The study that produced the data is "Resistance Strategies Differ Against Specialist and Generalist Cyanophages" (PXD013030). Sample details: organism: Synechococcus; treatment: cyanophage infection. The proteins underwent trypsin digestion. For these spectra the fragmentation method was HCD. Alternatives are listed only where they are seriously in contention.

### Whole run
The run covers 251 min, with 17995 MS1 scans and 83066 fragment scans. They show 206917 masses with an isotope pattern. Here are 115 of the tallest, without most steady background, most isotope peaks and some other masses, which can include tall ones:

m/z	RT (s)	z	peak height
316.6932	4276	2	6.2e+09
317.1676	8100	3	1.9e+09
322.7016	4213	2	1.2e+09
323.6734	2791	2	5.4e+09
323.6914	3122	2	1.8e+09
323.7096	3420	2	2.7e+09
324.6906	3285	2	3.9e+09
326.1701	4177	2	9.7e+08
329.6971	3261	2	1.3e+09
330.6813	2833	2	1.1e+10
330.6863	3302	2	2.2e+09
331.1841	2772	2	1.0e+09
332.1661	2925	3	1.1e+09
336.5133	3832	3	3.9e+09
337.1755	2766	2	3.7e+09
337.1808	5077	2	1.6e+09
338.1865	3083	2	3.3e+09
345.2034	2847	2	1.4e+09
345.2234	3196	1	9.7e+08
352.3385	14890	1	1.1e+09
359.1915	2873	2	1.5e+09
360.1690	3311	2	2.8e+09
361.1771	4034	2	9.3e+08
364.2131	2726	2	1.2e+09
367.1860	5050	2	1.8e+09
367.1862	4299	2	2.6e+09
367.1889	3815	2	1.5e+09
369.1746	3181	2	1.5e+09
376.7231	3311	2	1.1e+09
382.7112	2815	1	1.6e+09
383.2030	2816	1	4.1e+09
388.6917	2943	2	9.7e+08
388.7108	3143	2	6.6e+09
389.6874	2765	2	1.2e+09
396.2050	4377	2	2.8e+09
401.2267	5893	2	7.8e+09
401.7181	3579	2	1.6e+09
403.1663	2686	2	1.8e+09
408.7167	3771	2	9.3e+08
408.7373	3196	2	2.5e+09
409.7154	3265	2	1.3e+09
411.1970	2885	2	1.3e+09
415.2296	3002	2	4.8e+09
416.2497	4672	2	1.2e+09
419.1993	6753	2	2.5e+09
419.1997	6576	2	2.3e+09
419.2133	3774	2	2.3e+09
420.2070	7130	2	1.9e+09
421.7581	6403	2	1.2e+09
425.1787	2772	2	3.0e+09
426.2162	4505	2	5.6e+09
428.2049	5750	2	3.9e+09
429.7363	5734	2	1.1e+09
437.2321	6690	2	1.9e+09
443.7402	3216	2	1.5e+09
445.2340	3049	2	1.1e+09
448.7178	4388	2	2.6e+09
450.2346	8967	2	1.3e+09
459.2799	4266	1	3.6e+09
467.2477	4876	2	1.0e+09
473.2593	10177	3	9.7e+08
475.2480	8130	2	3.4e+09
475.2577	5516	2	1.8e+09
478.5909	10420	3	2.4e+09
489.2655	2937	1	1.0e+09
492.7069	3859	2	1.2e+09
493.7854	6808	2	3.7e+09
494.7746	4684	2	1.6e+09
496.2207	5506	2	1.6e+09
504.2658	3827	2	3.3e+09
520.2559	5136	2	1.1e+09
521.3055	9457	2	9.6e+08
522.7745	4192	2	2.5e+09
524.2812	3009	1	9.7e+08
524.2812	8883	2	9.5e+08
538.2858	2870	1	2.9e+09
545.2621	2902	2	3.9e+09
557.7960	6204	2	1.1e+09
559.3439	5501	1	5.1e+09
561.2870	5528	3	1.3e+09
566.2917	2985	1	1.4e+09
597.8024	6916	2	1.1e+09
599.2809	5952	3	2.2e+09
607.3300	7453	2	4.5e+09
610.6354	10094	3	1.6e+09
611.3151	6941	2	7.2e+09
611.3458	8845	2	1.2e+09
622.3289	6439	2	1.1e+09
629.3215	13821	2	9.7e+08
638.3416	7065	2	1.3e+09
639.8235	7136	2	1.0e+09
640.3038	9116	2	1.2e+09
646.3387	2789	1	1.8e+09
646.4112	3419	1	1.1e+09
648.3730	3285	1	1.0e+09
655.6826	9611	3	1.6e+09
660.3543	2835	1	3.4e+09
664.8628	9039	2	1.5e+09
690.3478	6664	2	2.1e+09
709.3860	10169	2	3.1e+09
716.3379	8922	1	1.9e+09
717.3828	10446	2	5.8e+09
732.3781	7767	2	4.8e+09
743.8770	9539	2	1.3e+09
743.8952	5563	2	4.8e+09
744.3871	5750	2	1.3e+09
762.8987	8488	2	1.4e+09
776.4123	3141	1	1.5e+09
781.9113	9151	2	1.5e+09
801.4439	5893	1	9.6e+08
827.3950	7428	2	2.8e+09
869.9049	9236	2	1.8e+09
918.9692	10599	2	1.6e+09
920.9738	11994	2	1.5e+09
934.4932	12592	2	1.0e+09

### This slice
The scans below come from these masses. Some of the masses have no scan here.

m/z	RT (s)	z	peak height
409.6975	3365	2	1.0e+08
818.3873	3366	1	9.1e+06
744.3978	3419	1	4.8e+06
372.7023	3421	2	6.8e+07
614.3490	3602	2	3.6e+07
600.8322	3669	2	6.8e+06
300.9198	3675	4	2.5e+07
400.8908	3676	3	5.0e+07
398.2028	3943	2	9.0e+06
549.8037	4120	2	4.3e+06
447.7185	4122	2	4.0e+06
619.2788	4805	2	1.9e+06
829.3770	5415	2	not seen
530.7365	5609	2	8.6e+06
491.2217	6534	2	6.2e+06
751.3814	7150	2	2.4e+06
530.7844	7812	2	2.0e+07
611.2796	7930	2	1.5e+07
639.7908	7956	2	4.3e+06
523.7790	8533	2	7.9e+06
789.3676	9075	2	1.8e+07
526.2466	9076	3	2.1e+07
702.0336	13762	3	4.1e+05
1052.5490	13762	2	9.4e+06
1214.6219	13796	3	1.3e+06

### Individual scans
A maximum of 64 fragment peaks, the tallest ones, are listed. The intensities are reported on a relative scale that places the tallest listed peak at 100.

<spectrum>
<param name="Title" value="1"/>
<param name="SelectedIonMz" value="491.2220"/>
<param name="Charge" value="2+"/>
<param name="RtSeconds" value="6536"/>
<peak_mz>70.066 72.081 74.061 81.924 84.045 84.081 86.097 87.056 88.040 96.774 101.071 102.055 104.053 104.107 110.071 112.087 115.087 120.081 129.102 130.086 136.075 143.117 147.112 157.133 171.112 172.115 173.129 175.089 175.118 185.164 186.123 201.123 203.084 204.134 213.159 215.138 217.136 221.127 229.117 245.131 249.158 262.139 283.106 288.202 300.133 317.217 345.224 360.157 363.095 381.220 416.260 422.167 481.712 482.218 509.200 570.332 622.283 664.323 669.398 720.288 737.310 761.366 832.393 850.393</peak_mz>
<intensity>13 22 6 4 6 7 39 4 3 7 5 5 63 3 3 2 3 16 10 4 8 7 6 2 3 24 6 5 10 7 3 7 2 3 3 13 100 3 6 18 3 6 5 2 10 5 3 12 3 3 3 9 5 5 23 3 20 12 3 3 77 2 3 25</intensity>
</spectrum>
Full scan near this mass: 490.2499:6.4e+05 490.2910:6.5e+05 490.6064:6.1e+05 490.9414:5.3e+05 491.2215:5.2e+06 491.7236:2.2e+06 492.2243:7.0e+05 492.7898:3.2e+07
Likeliest peptide: MLDLSC(cam)DK
Conf.: confident, 99%
Ion assignments: 147.112 is y1, 262.139 is y2, 422.167 is y3, 509.200 is y4, 622.283 is y5, 737.310 is y6, 850.393 is y7, 245.131 is b2, 360.157 is b3, 129.102 is y1-H2O, 130.086 is y1-NH3, 720.288 is y6-NH3, 217.136 is a2, 482.218 is precursor-H2O++, 173.129 is internal LS-CO, 201.123 is internal LS, 229.117 is internal LD, 363.095 is internal SC(cam)D, 84.081 is immonium K-NH3, 86.097 is immonium L/I, 88.040 is immonium D, 104.053 is immonium M

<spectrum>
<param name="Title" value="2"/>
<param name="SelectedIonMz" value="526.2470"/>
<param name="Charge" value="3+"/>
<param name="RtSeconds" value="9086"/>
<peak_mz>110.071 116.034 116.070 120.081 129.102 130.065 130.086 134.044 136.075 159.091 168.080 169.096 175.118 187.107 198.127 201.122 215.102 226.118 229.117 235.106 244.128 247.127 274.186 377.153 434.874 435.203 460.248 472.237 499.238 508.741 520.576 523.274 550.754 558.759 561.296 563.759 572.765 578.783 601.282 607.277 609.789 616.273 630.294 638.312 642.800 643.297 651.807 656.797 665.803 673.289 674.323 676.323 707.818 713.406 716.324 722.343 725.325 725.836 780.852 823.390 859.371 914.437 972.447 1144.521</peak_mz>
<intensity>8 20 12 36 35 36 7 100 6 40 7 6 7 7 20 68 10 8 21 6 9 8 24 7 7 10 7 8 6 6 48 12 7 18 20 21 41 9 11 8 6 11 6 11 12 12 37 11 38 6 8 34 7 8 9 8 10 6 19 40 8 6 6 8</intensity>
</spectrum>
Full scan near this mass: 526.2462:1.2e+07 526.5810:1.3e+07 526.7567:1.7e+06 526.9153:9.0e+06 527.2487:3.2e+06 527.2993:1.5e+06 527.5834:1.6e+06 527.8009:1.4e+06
Likeliest peptide: VDKEGTFHTEWLD
Conf.: confident, 99%
Ion assignments: 134.044 is y1, 247.127 is y2, 215.102 is b2, 472.237 is b4, 914.437 is b8, 1144.521 is b10, 572.765 is b10++, 665.803 is b11++, 722.343 is b12++, 116.034 is y1-H2O, 229.117 is y2-H2O, 499.238 is b9-H2O++, 563.759 is b10-H2O++, 656.797 is b11-H2O++, 187.107 is a2, 244.128 is internal DK, 110.071 is immonium H, 120.081 is immonium F, 159.091 is immonium W

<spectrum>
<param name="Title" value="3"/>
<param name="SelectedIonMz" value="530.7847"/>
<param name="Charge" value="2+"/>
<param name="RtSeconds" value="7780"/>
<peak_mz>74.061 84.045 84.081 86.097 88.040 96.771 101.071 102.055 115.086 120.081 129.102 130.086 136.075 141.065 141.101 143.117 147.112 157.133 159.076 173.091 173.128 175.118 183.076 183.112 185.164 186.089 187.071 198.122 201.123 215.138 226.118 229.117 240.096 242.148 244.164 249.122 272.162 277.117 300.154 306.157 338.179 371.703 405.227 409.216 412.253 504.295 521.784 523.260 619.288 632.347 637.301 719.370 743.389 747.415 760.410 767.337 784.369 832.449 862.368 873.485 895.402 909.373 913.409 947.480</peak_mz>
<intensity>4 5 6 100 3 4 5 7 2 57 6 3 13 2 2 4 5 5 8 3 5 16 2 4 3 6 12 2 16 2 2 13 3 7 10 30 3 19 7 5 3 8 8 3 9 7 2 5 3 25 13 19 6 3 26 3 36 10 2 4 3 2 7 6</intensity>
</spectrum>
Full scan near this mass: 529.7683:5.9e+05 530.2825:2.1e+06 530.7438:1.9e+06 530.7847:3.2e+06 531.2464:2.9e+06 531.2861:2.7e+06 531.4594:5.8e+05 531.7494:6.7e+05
Likeliest peptide: LDLSGYPAPK
Conf.: confident, 99%
Ion assignments: 147.112 is y1, 244.164 is y2, 412.253 is y4, 719.370 is y7, 832.449 is y8, 947.480 is y9, 229.117 is b2, 129.102 is y1-H2O, 130.086 is y1-NH3, 201.123 is a2, 521.784 is precursor-H2O++, 84.081 is immonium K-NH3, 86.097 is immonium L/I, 88.040 is immonium D, 136.075 is immonium Y

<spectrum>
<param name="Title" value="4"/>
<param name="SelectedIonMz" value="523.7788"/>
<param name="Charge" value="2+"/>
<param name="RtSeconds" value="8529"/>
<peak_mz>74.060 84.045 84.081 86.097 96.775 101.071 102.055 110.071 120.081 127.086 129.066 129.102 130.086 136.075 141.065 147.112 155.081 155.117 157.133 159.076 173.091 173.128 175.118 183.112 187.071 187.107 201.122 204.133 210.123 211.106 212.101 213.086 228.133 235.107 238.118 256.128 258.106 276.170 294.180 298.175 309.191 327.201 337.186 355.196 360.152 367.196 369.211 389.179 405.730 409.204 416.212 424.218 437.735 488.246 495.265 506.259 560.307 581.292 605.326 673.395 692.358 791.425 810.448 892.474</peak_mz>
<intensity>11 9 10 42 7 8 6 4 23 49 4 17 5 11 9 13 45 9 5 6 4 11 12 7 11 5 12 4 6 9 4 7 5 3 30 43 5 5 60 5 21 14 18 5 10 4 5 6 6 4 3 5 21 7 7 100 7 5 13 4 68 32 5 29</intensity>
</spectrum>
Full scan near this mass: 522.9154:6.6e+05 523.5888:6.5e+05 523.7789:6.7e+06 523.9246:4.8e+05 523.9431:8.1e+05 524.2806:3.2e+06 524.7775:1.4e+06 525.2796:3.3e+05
Likeliest peptide: GPTVSVPDFK
Conf.: confident, 99%
Ion assignments: 147.112 is y1, 294.180 is y2, 409.204 is y3, 506.259 is y4, 605.326 is y5, 692.358 is y6, 791.425 is y7, 892.474 is y8, 495.265 is y9++, 155.081 is b2, 256.128 is b3, 355.196 is b4, 129.102 is y1-H2O, 130.086 is y1-NH3, 276.170 is y2-H2O, 488.246 is y4-H2O, 437.735 is y8-H2O++, 238.118 is b3-H2O, 337.186 is b4-H2O, 424.218 is b5-H2O, 127.086 is a2, 228.133 is a3, 327.201 is a4, 173.128 is internal TV-CO, 183.112 is internal TV-H2O, 187.107 is internal VS, 201.122 is internal TV, 213.086 is internal PD, 298.175 is internal PTV, 360.152 is internal PDF, 74.060 is immonium T, 84.081 is immonium K-NH3, 120.081 is immonium F

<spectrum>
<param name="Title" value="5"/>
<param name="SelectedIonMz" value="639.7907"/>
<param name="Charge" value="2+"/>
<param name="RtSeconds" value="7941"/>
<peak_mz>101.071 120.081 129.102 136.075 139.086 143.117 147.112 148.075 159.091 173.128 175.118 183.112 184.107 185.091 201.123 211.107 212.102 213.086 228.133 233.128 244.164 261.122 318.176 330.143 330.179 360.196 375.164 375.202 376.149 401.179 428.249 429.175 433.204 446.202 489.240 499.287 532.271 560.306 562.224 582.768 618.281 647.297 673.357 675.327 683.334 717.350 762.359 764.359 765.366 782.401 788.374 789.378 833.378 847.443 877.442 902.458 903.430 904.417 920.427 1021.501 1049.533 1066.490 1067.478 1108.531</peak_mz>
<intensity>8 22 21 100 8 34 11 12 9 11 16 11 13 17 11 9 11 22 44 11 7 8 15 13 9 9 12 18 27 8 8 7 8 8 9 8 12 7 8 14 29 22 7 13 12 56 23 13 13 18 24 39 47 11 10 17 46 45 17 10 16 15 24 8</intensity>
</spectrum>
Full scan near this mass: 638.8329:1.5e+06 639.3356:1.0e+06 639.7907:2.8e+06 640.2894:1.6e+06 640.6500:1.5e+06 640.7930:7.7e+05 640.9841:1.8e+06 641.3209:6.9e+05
Likeliest peptide: (cam)-GPYAWDVDGNK
Conf.: probable, 85%
Ion assignments: 147.112 is y1, 318.176 is y3, 433.204 is y4, 532.271 is y5, 647.297 is y6, 833.378 is y7, 904.417 is y8, 1067.478 is y9, 582.768 is y10++, 212.102 is b2, 375.164 is b3, 446.202 is b4, 129.102 is y1-H2O, 184.107 is a2, 401.179 is internal WDV, 136.075 is immonium Y, 159.091 is immonium W

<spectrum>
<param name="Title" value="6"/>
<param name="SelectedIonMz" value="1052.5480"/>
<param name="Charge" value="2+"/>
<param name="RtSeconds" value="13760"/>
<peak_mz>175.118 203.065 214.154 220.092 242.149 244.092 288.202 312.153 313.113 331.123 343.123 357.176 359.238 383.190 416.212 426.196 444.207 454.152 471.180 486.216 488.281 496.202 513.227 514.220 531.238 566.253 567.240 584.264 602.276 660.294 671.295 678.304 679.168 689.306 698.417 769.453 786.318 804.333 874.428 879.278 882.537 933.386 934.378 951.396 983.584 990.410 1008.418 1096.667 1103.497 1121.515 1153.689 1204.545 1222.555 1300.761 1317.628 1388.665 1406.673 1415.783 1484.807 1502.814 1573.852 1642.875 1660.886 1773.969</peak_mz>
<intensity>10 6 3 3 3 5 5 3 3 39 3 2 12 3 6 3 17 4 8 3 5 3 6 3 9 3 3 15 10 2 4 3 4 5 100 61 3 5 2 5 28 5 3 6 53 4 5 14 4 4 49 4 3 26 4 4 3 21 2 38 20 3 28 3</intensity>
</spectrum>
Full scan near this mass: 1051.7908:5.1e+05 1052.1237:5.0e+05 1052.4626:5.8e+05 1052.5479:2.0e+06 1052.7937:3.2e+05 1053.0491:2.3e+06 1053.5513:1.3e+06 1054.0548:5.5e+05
Likeliest peptide: SDQLSASDFGLTLAPLEALR
Conf.: confident, 99%
Ion assignments: 175.118 is y1, 288.202 is y2, 359.238 is y3, 488.281 is y4, 698.417 is y6, 769.453 is y7, 882.537 is y8, 983.584 is y9, 1096.667 is y10, 1153.689 is y11, 1300.761 is y12, 1415.783 is y13, 1502.814 is y14, 1573.852 is y15, 1660.886 is y16, 1773.969 is y17, 203.065 is b2, 331.123 is b3, 444.207 is b4, 531.238 is b5, 602.276 is b6, 689.306 is b7, 804.333 is b8, 951.396 is b9, 1008.418 is b10, 1121.515 is b11, 1222.555 is b12, 1406.673 is b14, 1484.807 is y14-H2O, 1642.875 is y16-H2O, 313.113 is b3-H2O, 426.196 is b4-H2O, 513.227 is b5-H2O, 584.264 is b6-H2O, 671.295 is b7-H2O, 786.318 is b8-H2O, 933.386 is b9-H2O, 934.378 is b9-NH3, 990.410 is b10-H2O, 1103.497 is b11-H2O, 1204.545 is b12-H2O, 1317.628 is b13-H2O, 1388.665 is b14-H2O, 416.212 is a4, 214.154 is internal QL-CO, 242.149 is internal QL, 244.092 is internal DQ, 357.176 is internal DQL

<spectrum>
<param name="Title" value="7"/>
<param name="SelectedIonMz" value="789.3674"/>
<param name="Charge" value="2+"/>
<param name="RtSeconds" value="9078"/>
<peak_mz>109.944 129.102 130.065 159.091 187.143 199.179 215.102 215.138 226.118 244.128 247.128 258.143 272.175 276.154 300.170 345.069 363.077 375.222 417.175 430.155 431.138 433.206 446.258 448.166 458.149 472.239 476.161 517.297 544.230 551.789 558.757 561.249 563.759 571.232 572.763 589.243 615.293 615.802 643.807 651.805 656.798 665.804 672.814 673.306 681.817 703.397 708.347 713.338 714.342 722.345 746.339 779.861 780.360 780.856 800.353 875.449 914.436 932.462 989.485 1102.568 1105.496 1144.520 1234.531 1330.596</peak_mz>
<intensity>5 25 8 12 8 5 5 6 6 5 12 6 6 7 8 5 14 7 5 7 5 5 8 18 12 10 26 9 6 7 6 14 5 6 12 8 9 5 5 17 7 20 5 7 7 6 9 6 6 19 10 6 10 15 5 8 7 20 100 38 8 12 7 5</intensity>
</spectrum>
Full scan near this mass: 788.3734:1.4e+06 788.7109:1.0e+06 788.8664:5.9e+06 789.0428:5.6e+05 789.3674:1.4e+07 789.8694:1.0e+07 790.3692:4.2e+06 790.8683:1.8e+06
Likeliest peptide: VDKEGTFHTEWLD at M+1
Conf.: confident, 99%
Ion assignments: 247.128 is y2, 433.206 is y3, 800.353 is y6, 1105.496 is y9, 1234.531 is y10, 681.817 is y11++, 215.102 is b2, 472.239 is b4, 914.436 is b8, 1144.520 is b10, 572.763 is b10++, 1330.596 is b11, 665.804 is b11++, 722.345 is b12++, 672.814 is y11-H2O++, 673.306 is y11-NH3++, 563.759 is b10-H2O++, 656.798 is b11-H2O++, 713.338 is b12-H2O++, 779.861 is precursor-H2O++, 417.175 is internal TEW, 159.091 is immonium W, 780.360 is precursor-H2O++ isotope, 780.856 is precursor-H2O++ 2nd isotope

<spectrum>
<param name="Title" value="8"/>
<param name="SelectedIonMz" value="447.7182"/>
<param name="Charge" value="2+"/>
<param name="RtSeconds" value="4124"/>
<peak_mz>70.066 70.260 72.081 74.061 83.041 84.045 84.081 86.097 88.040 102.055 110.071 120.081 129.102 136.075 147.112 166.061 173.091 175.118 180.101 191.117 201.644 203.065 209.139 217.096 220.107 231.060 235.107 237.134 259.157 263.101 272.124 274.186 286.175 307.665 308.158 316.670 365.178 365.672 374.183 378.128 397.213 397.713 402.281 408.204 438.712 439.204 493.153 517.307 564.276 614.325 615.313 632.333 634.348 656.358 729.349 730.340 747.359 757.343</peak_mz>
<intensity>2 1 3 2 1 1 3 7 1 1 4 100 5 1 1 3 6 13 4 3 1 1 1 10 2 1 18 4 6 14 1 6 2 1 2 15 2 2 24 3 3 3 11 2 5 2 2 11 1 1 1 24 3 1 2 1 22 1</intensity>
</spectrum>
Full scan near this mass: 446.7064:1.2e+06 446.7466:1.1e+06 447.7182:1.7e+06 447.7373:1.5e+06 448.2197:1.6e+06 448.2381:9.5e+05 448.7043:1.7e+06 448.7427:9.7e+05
Likeliest peptide: FDDDKVR
Conf.: confident, 99%
Ion assignments: 175.118 is y1, 274.186 is y2, 402.281 is y3, 517.307 is y4, 259.157 is y4++, 632.333 is y5, 316.670 is y5++, 747.359 is y6, 374.183 is y6++, 263.101 is b2, 378.128 is b3, 493.153 is b4, 614.325 is y5-H2O, 615.313 is y5-NH3, 307.665 is y5-H2O++, 308.158 is y5-NH3++, 729.349 is y6-H2O, 730.340 is y6-NH3, 365.178 is y6-H2O++, 365.672 is y6-NH3++, 235.107 is a2, 438.712 is precursor-H2O++, 439.204 is precursor-NH3++, 203.065 is internal DD-CO, 231.060 is internal DD, 72.081 is immonium V, 84.081 is immonium K-NH3, 88.040 is immonium D, 120.081 is immonium F

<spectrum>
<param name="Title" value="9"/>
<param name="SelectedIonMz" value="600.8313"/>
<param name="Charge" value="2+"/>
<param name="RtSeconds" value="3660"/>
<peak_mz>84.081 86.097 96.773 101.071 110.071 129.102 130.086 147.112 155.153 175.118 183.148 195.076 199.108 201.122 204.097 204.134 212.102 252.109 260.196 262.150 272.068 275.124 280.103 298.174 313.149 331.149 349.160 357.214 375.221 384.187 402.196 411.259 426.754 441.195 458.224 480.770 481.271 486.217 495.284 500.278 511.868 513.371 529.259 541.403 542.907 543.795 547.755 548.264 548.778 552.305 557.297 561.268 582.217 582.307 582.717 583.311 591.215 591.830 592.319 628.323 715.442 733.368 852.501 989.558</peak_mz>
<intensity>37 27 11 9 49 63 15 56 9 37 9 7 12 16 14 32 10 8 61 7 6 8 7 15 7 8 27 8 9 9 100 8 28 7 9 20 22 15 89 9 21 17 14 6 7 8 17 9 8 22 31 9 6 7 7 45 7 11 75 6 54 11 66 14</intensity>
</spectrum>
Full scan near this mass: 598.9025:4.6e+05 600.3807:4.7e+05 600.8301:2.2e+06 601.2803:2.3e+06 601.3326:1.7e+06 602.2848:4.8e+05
Likeliest peptide: PNHHISQIVR
Conf.: confident, 99%
Ion assignments: 175.118 is y1, 715.442 is y6, 852.501 is y7, 426.754 is y7++, 989.558 is y8, 495.284 is y8++, 552.305 is y9++, 212.102 is b2, 349.160 is b3, 486.217 is b4, 543.795 is y9-NH3++, 195.076 is b2-NH3, 331.149 is b3-H2O, 458.224 is a4, 591.830 is precursor-H2O++, 592.319 is precursor-NH3++, 86.097 is immonium L/I, 101.071 is immonium Q, 110.071 is immonium H

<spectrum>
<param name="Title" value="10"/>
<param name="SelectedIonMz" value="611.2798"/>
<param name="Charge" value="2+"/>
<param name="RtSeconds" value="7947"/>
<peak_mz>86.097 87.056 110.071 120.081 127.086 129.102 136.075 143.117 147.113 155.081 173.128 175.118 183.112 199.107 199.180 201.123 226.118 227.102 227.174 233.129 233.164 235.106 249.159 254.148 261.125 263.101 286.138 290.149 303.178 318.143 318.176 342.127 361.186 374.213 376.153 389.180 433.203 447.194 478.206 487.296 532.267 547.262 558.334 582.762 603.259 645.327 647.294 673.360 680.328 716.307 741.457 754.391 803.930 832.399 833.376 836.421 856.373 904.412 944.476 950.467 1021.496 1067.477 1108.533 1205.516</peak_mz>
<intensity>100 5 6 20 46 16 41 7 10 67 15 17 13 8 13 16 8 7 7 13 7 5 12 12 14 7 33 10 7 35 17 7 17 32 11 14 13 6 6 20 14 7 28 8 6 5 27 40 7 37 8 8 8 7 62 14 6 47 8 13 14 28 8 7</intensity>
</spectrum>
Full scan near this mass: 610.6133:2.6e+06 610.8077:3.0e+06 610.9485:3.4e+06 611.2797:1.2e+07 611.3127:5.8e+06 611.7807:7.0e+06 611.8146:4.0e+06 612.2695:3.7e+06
Against scan 5, the neutral mass is about 57.02 Da lighter. The peaks in common include that scan's y3, y4, y5, y6, y7, y8, y9 and y10++. Shifted by that mass: that scan's b2 to 155.081, b3 to 318.143, b4 to 389.180.
Likeliest peptide: GPYAWDVDGNK
Conf.: confident, 99%
Ion assignments: 147.113 is y1, 318.176 is y3, 433.203 is y4, 532.267 is y5, 647.294 is y6, 833.376 is y7, 904.412 is y8, 1067.477 is y9, 582.762 is y10++, 155.081 is b2, 318.143 is b3, 389.180 is b4, 129.102 is y1-H2O, 127.086 is a2, 290.149 is a3, 361.186 is a4, 87.056 is immonium N, 136.075 is immonium Y
Likely co-fragmented peptide: LSANYDAIAQR (2+, m/z 611.31): 175.118 is y1, 201.123 is b2, 303.178 is y2, 374.213 is y3, 487.296 is y4, 558.334 is y5, 673.360 is y6, 836.421 is y7, 950.467 is y8, 1021.496 is y9, 1108.533 is y10

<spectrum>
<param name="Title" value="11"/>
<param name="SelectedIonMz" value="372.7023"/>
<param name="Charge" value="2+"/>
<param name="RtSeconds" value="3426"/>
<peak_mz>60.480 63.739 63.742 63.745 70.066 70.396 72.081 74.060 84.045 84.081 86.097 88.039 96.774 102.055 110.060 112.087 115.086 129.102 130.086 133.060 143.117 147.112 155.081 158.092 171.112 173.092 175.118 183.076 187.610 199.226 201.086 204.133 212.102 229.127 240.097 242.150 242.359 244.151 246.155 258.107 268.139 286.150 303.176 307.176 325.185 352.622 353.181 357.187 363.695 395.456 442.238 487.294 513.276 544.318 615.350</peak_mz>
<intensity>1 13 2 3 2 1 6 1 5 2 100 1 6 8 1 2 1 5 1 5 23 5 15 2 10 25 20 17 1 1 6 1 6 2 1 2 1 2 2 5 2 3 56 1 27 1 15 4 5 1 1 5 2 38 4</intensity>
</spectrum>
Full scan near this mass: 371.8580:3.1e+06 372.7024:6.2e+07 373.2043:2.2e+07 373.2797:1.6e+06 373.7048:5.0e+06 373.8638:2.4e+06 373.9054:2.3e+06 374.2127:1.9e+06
Likeliest peptide: EAGLAGAR
Conf.: confident, 99%
Ion assignments: 175.118 is y1, 246.155 is y2, 303.176 is y3, 187.610 is y4++, 487.294 is y5, 244.151 is y5++, 544.318 is y6, 615.350 is y7, 201.086 is b2, 258.107 is b3, 158.092 is y1-NH3, 229.127 is y2-NH3, 286.150 is y3-NH3, 357.187 is y4-NH3, 183.076 is b2-H2O, 240.097 is b3-H2O, 353.181 is b4-H2O, 102.055 is a1, 173.092 is a2, 363.695 is precursor-H2O++, 143.117 is internal GL-CO, 171.112 is internal GL, 242.150 is internal AGL, 84.045 is immonium E-H2O, 86.097 is immonium L/I, 112.087 is immonium R-NH3

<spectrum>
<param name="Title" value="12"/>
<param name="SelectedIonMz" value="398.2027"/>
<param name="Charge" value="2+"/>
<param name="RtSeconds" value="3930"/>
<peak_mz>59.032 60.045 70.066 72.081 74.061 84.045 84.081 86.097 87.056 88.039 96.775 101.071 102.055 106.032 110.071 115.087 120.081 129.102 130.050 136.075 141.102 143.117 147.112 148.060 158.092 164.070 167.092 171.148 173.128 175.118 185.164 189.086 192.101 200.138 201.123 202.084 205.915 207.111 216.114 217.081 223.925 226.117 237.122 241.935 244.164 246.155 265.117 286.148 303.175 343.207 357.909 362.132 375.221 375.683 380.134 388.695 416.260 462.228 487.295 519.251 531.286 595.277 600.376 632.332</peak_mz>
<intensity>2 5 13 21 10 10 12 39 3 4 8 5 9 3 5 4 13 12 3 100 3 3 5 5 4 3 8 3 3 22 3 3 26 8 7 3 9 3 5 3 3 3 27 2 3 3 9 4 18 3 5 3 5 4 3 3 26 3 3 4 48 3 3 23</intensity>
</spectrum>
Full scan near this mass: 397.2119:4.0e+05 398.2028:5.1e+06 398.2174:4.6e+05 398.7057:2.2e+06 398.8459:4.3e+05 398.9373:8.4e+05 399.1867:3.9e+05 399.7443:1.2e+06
Likeliest peptide: YTDIGAR
Conf.: confident, 99%
Ion assignments: 175.118 is y1, 246.155 is y2, 303.175 is y3, 416.260 is y4, 531.286 is y5, 632.332 is y6, 265.117 is b2, 158.092 is y1-NH3, 286.148 is y3-NH3, 362.132 is b3-H2O, 237.122 is a2, 189.086 is internal TD-CO, 217.081 is internal TD, 74.061 is immonium T, 86.097 is immonium L/I, 88.039 is immonium D, 136.075 is immonium Y

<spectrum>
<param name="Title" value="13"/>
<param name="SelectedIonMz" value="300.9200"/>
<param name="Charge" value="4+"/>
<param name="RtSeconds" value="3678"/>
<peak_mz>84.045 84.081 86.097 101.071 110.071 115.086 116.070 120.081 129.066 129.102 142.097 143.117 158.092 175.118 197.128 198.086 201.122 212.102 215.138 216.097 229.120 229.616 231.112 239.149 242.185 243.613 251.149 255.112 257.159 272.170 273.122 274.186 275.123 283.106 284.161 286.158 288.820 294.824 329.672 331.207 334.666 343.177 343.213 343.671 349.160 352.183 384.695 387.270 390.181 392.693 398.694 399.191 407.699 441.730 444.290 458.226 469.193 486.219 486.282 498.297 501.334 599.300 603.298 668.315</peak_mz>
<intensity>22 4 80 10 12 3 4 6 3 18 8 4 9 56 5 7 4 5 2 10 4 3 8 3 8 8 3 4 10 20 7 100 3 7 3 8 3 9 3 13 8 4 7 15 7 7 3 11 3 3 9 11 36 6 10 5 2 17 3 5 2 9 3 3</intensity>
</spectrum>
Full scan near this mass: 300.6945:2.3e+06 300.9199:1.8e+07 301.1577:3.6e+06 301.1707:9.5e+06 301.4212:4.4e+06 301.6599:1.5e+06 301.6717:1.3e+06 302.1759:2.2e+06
The same neutral mass as scan 9, at another charge and at about the same time. Recurring here: that scan's b2, b3, b4 and y1.
Likeliest peptide: PNHHISQIVR
Conf.: confident, 99%
Ion assignments: 175.118 is y1, 274.186 is y2, 387.270 is y3, 212.102 is b2, 349.160 is b3, 486.219 is b4, 243.613 is b4++, 599.300 is b5, 343.671 is b6++, 407.699 is b7++, 158.092 is y1-NH3, 257.159 is y2-NH3, 498.297 is y4-NH3, 486.282 is y8-H2O++, 469.193 is b4-NH3, 334.666 is b6-H2O++, 398.694 is b7-H2O++, 399.191 is b7-NH3++, 458.226 is a4, 198.086 is internal SQ-H2O, 201.122 is internal IS, 216.097 is internal SQ, 251.149 is internal HI, 275.123 is internal HH, 84.045 is immonium Q-NH3, 86.097 is immonium L/I, 101.071 is immonium Q, 110.071 is immonium H

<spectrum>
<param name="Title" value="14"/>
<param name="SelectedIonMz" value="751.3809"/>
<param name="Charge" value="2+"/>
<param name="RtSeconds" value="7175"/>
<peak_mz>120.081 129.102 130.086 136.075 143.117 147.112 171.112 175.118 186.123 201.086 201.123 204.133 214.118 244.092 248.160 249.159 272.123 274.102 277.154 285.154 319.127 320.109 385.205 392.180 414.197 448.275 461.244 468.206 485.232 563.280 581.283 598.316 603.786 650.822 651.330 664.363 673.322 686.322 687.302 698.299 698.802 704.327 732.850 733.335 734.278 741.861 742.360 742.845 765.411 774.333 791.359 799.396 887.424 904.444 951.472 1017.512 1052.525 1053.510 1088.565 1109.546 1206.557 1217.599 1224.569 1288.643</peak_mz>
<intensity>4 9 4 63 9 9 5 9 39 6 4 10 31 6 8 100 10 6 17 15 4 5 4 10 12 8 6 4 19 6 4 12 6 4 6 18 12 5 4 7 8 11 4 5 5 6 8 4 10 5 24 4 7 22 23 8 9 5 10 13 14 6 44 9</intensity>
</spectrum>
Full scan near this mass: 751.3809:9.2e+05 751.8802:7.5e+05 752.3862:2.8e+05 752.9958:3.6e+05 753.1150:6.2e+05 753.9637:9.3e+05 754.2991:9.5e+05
Likeliest peptide: NVAEAIISK(cam)NQGNS
Conf.: likely, 70%
Ion assignments: 704.327 is y6, 791.359 is y7, 904.444 is y8, 1088.565 is y10, 1217.599 is y11, 1288.643 is y12, 214.118 is b2, 285.154 is b3, 414.197 is b4, 485.232 is b5, 598.316 is b6, 686.322 is y6-H2O, 687.302 is y6-NH3, 774.333 is y7-NH3, 887.424 is y8-NH3, 468.206 is b5-NH3, 581.283 is b6-NH3, 186.123 is a2, 272.123 is internal AEA, 385.205 is internal AEAI

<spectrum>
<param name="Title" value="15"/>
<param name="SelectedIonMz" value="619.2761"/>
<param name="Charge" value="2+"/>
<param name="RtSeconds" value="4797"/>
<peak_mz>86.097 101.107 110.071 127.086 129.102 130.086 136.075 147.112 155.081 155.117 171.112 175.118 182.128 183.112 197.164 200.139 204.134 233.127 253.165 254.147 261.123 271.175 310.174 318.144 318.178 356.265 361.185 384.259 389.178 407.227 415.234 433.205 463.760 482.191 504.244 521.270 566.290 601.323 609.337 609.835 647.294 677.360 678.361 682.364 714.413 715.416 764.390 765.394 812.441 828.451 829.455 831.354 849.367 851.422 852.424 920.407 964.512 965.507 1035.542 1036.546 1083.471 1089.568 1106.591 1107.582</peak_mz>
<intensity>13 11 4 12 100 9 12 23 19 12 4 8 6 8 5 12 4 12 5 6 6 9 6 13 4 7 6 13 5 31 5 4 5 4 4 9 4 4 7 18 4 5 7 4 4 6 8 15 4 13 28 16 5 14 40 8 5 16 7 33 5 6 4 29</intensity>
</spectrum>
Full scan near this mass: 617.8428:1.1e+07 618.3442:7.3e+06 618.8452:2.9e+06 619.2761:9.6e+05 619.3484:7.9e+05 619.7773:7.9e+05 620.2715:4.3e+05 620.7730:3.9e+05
Against scan 10, this peptide measures about 15.99 Da heavier. The peaks in common include that scan's b2, b3, b4, y1, y3, y4 and y6. Shifted by that mass: that scan's y7 to 849.367, y8 to 920.407, y9 to 1083.471.
Likeliest peptide: GPYAW(ox)DVDGNK
Conf.: probable, 90%
Ion assignments: 147.112 is y1, 318.178 is y3, 433.205 is y4, 647.294 is y6, 849.367 is y7, 920.407 is y8, 1083.471 is y9, 155.081 is b2, 318.144 is b3, 389.178 is b4, 129.102 is y1-H2O, 130.086 is y1-NH3, 831.354 is y7-H2O, 127.086 is a2, 361.185 is a4, 101.107 is immonium K, 136.075 is immonium Y

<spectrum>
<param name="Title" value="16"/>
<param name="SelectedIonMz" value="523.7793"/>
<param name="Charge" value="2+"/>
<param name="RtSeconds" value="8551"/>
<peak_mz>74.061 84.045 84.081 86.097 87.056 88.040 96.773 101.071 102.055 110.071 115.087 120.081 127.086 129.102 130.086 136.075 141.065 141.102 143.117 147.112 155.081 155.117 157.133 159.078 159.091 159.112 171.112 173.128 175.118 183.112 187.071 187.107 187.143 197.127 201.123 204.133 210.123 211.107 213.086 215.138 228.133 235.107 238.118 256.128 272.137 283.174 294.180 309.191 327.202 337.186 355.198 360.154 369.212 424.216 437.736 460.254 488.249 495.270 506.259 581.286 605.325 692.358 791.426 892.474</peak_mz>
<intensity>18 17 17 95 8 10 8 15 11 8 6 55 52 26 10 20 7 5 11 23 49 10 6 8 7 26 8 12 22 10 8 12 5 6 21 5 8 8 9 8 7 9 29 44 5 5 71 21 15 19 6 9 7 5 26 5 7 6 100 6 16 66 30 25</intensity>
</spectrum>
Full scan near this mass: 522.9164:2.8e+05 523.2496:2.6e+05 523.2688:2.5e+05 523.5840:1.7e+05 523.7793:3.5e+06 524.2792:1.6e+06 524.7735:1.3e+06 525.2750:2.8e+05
The same precursor as scan 4 and at about the same time. Recurring here: that scan's y1, y2, y4, y5, y6, y7, y8 and y9++.
Likeliest peptide: GPTVSVPDFK
Conf.: confident, 99%
Ion assignments: 147.112 is y1, 294.180 is y2, 506.259 is y4, 605.325 is y5, 692.358 is y6, 791.426 is y7, 892.474 is y8, 495.270 is y9++, 155.081 is b2, 256.128 is b3, 355.198 is b4, 129.102 is y1-H2O, 130.086 is y1-NH3, 488.249 is y4-H2O, 437.736 is y8-H2O++, 238.118 is b3-H2O, 337.186 is b4-H2O, 424.216 is b5-H2O, 127.086 is a2, 228.133 is a3, 327.202 is a4, 159.112 is internal VS-CO, 173.128 is internal TV-CO, 183.112 is internal TV-H2O, 187.107 is internal VS, 197.127 is internal VP, 201.123 is internal TV, 213.086 is internal PD, 360.154 is internal PDF, 74.061 is immonium T, 84.081 is immonium K-NH3, 88.040 is immonium D, 120.081 is immonium F

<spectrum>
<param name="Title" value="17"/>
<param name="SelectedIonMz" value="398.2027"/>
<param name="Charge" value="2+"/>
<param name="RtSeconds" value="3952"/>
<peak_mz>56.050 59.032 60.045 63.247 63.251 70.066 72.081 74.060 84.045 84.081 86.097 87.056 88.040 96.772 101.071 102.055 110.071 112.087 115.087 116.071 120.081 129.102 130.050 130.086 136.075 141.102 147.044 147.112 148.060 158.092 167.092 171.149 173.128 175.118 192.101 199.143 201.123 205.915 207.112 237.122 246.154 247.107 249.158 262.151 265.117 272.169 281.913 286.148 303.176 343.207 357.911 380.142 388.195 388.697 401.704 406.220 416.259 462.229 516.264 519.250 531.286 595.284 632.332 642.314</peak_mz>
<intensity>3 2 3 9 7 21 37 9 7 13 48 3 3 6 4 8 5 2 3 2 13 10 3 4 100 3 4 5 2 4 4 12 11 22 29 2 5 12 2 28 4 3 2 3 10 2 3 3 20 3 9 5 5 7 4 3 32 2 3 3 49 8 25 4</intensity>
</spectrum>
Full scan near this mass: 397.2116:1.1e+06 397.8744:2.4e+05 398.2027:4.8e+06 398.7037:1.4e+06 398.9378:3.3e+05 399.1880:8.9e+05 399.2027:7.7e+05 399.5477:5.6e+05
Same precursor as scan 12 and at about the same time. The peaks in common include that scan's b2, y1, y2, y3, y4, y5 and y6.
Likeliest peptide: YTDIGAR
Conf.: confident, 99%
Ion assignments: 175.118 is y1, 246.154 is y2, 303.176 is y3, 416.259 is y4, 531.286 is y5, 632.332 is y6, 265.117 is b2, 380.142 is b3, 158.092 is y1-NH3, 286.148 is y3-NH3, 247.107 is b2-H2O, 237.122 is a2, 74.060 is immonium T, 86.097 is immonium L/I, 88.040 is immonium D, 112.087 is immonium R-NH3, 136.075 is immonium Y

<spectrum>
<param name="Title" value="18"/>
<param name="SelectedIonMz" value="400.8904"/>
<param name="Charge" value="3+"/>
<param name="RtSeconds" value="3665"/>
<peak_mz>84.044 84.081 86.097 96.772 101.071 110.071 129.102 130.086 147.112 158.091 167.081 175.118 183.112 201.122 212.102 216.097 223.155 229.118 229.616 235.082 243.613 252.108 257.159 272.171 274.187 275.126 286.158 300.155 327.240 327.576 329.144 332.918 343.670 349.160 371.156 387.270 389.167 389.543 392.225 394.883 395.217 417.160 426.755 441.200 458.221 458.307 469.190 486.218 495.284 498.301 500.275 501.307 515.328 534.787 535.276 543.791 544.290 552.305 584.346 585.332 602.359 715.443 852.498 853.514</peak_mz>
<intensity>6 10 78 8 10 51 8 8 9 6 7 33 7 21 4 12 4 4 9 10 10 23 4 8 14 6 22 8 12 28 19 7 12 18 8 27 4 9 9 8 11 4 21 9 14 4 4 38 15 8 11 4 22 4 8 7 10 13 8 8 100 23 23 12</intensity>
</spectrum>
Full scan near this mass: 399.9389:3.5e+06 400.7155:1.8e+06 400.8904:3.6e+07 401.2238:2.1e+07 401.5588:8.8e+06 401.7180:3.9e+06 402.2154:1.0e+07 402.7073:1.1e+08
The same neutral mass as scan 9, in a different charge state and at about the same time. Recurring here: that scan's b3, b4, y1, y6, y7, y7++, y8++ and y9++.
Likeliest peptide: PNHHISQIVR
Conf.: confident, 99%
Ion assignments: 175.118 is y1, 274.187 is y2, 387.270 is y3, 515.328 is y4, 602.359 is y5, 715.443 is y6, 852.498 is y7, 426.755 is y7++, 495.284 is y8++, 552.305 is y9++, 212.102 is b2, 349.160 is b3, 486.218 is b4, 243.613 is b4++, 300.155 is b5++, 343.670 is b6++, 158.091 is y1-NH3, 257.159 is y2-NH3, 498.301 is y4-NH3, 584.346 is y5-H2O, 585.332 is y5-NH3, 543.791 is y9-NH3++, 469.190 is b4-NH3, 458.221 is a4, 394.883 is precursor-H2O+++, 395.217 is precursor-NH3+++, 183.112 is internal IS-H2O, 201.122 is internal IS, 216.097 is internal SQ, 252.108 is internal NH, 275.126 is internal HH, 389.167 is internal NHH, 84.044 is immonium Q-NH3, 86.097 is immonium L/I, 101.071 is immonium Q, 110.071 is immonium H

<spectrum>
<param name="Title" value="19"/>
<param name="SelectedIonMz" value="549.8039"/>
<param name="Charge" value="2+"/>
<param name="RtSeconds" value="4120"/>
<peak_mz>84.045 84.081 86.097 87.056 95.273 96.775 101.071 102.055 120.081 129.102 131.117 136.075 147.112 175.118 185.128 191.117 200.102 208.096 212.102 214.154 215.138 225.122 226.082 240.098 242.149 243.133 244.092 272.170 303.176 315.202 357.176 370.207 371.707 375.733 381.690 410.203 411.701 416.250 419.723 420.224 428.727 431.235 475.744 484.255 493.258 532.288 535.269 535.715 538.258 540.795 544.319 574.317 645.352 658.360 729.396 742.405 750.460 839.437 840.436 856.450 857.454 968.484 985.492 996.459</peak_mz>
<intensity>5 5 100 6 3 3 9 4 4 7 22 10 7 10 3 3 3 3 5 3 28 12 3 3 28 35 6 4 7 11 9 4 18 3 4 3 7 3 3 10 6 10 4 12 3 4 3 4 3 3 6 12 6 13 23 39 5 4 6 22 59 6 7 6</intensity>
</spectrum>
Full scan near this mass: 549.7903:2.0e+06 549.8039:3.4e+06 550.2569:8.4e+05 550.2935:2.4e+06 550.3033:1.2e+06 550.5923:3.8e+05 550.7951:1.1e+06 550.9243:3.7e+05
Likeliest peptide: LQQANLQQR
Conf.: confident, 99%
Ion assignments: 175.118 is y1, 303.176 is y2, 431.235 is y3, 544.319 is y4, 658.360 is y5, 729.396 is y6, 857.454 is y7, 493.258 is y8++, 242.149 is b2, 370.207 is b3, 840.436 is y7-NH3, 968.484 is y8-NH3, 225.122 is b2-NH3, 538.258 is b5-NH3, 214.154 is a2, 540.795 is precursor-H2O++, 200.102 is internal QA, 84.045 is immonium Q-NH3, 86.097 is immonium L/I, 87.056 is immonium N, 101.071 is immonium Q

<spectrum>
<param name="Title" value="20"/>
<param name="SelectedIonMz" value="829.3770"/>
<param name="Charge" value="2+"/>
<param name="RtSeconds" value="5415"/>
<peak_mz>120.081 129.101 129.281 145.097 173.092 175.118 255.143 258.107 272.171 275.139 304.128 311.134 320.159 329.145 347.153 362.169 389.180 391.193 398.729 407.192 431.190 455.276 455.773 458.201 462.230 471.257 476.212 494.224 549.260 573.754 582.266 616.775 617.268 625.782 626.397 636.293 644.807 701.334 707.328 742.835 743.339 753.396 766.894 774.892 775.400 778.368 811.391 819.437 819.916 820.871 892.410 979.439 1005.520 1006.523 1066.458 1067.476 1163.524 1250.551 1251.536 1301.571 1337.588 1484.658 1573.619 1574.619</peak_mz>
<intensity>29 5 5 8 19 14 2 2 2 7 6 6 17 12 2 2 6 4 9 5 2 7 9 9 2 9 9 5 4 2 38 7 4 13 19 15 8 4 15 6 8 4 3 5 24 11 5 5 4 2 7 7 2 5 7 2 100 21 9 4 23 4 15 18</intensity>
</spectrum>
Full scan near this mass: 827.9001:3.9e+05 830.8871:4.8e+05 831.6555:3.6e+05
Likeliest peptide: TAFSSPSSNAASSATDR at M+1
Conf.: confident, 99%
Ion assignments: 175.118 is y1, 391.193 is y3, 462.230 is y4, 549.260 is y5, 636.293 is y6, 707.328 is y7, 778.368 is y8, 892.410 is y9, 979.439 is y10, 1163.524 is y12, 582.266 is y12++, 1250.551 is y13, 625.782 is y13++, 1337.588 is y14, 1484.658 is y15, 742.835 is y15++, 173.092 is b2, 320.159 is b3, 407.192 is b4, 494.224 is b5, 573.754 is y12-NH3++, 616.775 is y13-H2O++, 617.268 is y13-NH3++, 389.180 is b4-H2O, 476.212 is b5-H2O, 145.097 is a2, 347.153 is internal SSAT, 120.081 is immonium F, 743.339 is y15++ isotope

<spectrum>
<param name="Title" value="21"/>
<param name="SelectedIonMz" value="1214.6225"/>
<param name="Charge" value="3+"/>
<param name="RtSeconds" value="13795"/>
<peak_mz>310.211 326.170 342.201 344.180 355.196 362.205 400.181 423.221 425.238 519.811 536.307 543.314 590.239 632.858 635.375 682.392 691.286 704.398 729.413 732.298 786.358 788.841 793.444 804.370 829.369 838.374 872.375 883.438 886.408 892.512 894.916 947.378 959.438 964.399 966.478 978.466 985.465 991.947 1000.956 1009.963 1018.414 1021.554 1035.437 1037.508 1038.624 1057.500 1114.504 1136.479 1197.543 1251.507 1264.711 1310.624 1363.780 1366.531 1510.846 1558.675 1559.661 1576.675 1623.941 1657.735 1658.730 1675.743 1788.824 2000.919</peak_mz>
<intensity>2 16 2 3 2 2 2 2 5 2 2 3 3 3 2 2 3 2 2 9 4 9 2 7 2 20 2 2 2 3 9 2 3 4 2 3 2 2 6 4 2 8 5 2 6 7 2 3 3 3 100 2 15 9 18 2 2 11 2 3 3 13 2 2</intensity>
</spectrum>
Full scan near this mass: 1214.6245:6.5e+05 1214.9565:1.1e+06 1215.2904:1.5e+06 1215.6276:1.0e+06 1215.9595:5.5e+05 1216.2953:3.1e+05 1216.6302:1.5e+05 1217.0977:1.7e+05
Likeliest peptide: NTTTGDTLC(cam)ATDDPIVLETLFVPEPVISVAVEPK
Conf.: confident, 99%
Ion assignments: 543.314 is y5, 729.413 is y7, 1038.624 is y10, 519.811 is y10++, 1264.711 is y12, 632.858 is y12++, 1363.780 is y13, 682.392 is y13++, 1510.846 is y14, 1623.941 is y15, 590.239 is b6, 691.286 is b7, 804.370 is b8, 964.399 is b9, 1035.437 is b10, 1136.479 is b11, 1251.507 is b12, 1366.531 is b13, 1576.675 is b15, 1675.743 is b16, 1788.824 is b17, 355.196 is y3-H2O, 400.181 is b4-H2O, 786.358 is b8-H2O, 947.378 is b9-NH3, 1018.414 is b10-NH3, 1558.675 is b15-H2O, 1559.661 is b15-NH3, 1657.735 is b16-H2O, 2000.919 is b19-H2O, 310.211 is internal PIV, 326.170 is internal DPI, 342.201 is internal VLE, 344.180 is internal LET, 362.205 is internal TLF, 423.221 is internal VPEP, 425.238 is internal DPIV, 536.307 is internal PEPVI, 1658.730 is b16-H2O isotope

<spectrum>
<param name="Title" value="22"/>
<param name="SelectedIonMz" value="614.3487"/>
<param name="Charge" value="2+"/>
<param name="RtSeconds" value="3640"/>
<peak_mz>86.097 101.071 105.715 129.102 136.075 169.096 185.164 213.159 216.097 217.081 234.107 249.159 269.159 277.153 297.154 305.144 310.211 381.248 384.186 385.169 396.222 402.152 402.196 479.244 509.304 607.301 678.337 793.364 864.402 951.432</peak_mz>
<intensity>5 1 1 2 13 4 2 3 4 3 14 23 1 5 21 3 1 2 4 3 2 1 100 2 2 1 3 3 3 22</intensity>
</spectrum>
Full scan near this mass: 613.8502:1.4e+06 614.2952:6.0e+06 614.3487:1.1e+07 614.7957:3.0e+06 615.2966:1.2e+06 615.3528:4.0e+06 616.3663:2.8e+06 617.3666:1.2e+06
Likeliest peptide: KLQQANLQQR at M+1
Conf.: possible, 50%
Ion assignments: 86.097 is immonium L/I, 101.071 is immonium Q

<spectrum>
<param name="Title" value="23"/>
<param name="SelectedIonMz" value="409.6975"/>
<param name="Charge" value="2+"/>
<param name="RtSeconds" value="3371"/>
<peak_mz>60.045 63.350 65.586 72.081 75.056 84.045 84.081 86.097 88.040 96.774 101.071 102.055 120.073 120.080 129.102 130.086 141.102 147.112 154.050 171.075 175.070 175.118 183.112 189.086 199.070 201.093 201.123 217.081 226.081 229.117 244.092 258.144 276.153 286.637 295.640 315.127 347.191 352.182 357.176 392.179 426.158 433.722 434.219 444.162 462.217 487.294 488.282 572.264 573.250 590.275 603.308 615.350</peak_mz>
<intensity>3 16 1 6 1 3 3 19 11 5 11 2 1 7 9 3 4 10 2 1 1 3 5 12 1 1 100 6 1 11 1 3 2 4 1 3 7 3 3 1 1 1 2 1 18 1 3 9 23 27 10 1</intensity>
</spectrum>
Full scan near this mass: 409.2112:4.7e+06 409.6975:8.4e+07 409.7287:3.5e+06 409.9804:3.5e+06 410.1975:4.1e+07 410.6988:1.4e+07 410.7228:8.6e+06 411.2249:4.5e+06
Likeliest peptide: DLQDAEK
Conf.: confident, 99%
Ion assignments: 147.112 is y1, 276.153 is y2, 347.191 is y3, 462.217 is y4, 590.275 is y5, 295.640 is y5++, 352.182 is y6++, 229.117 is b2, 357.176 is b3, 129.102 is y1-H2O, 130.086 is y1-NH3, 258.144 is y2-H2O, 572.264 is y5-H2O, 573.250 is y5-NH3, 286.637 is y5-H2O++, 88.040 is a1, 201.123 is a2, 244.092 is internal QD, 315.127 is internal QDA, 84.045 is immonium E-H2O, 84.081 is immonium K-NH3, 86.097 is immonium L/I, 101.071 is immonium Q, 102.055 is immonium E

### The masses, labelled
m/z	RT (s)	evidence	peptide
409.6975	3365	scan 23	DLQDAEK
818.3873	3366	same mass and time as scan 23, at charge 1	DLQDAEK
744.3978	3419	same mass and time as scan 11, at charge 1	EAGLAGAR
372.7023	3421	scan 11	EAGLAGAR
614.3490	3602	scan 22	KLQQANLQQR at M+1 (uncertain)
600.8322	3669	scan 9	PNHHISQIVR
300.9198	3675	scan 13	PNHHISQIVR
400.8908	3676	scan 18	PNHHISQIVR
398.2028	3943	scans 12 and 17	YTDIGAR
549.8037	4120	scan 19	LQQANLQQR
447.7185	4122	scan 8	FDDDKVR
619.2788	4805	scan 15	GPYAW(ox)DVDGNK
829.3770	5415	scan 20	TAFSSPSSNAASSATDR at M+1
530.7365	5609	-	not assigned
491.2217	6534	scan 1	MLDLSC(cam)DK
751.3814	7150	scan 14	NVAEAIISK(cam)NQGNS (uncertain)
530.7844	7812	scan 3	LDLSGYPAPK
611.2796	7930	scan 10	GPYAWDVDGNK
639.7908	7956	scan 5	(cam)-GPYAWDVDGNK
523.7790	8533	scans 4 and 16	GPTVSVPDFK
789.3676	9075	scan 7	VDKEGTFHTEWLD at M+1
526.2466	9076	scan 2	VDKEGTFHTEWLD
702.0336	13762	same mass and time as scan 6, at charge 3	SDQLSASDFGLTLAPLEALR
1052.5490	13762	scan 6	SDQLSASDFGLTLAPLEALR
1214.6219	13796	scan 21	NTTTGDTLC(cam)ATDDPIVLETLFVPEPVISVAVEPK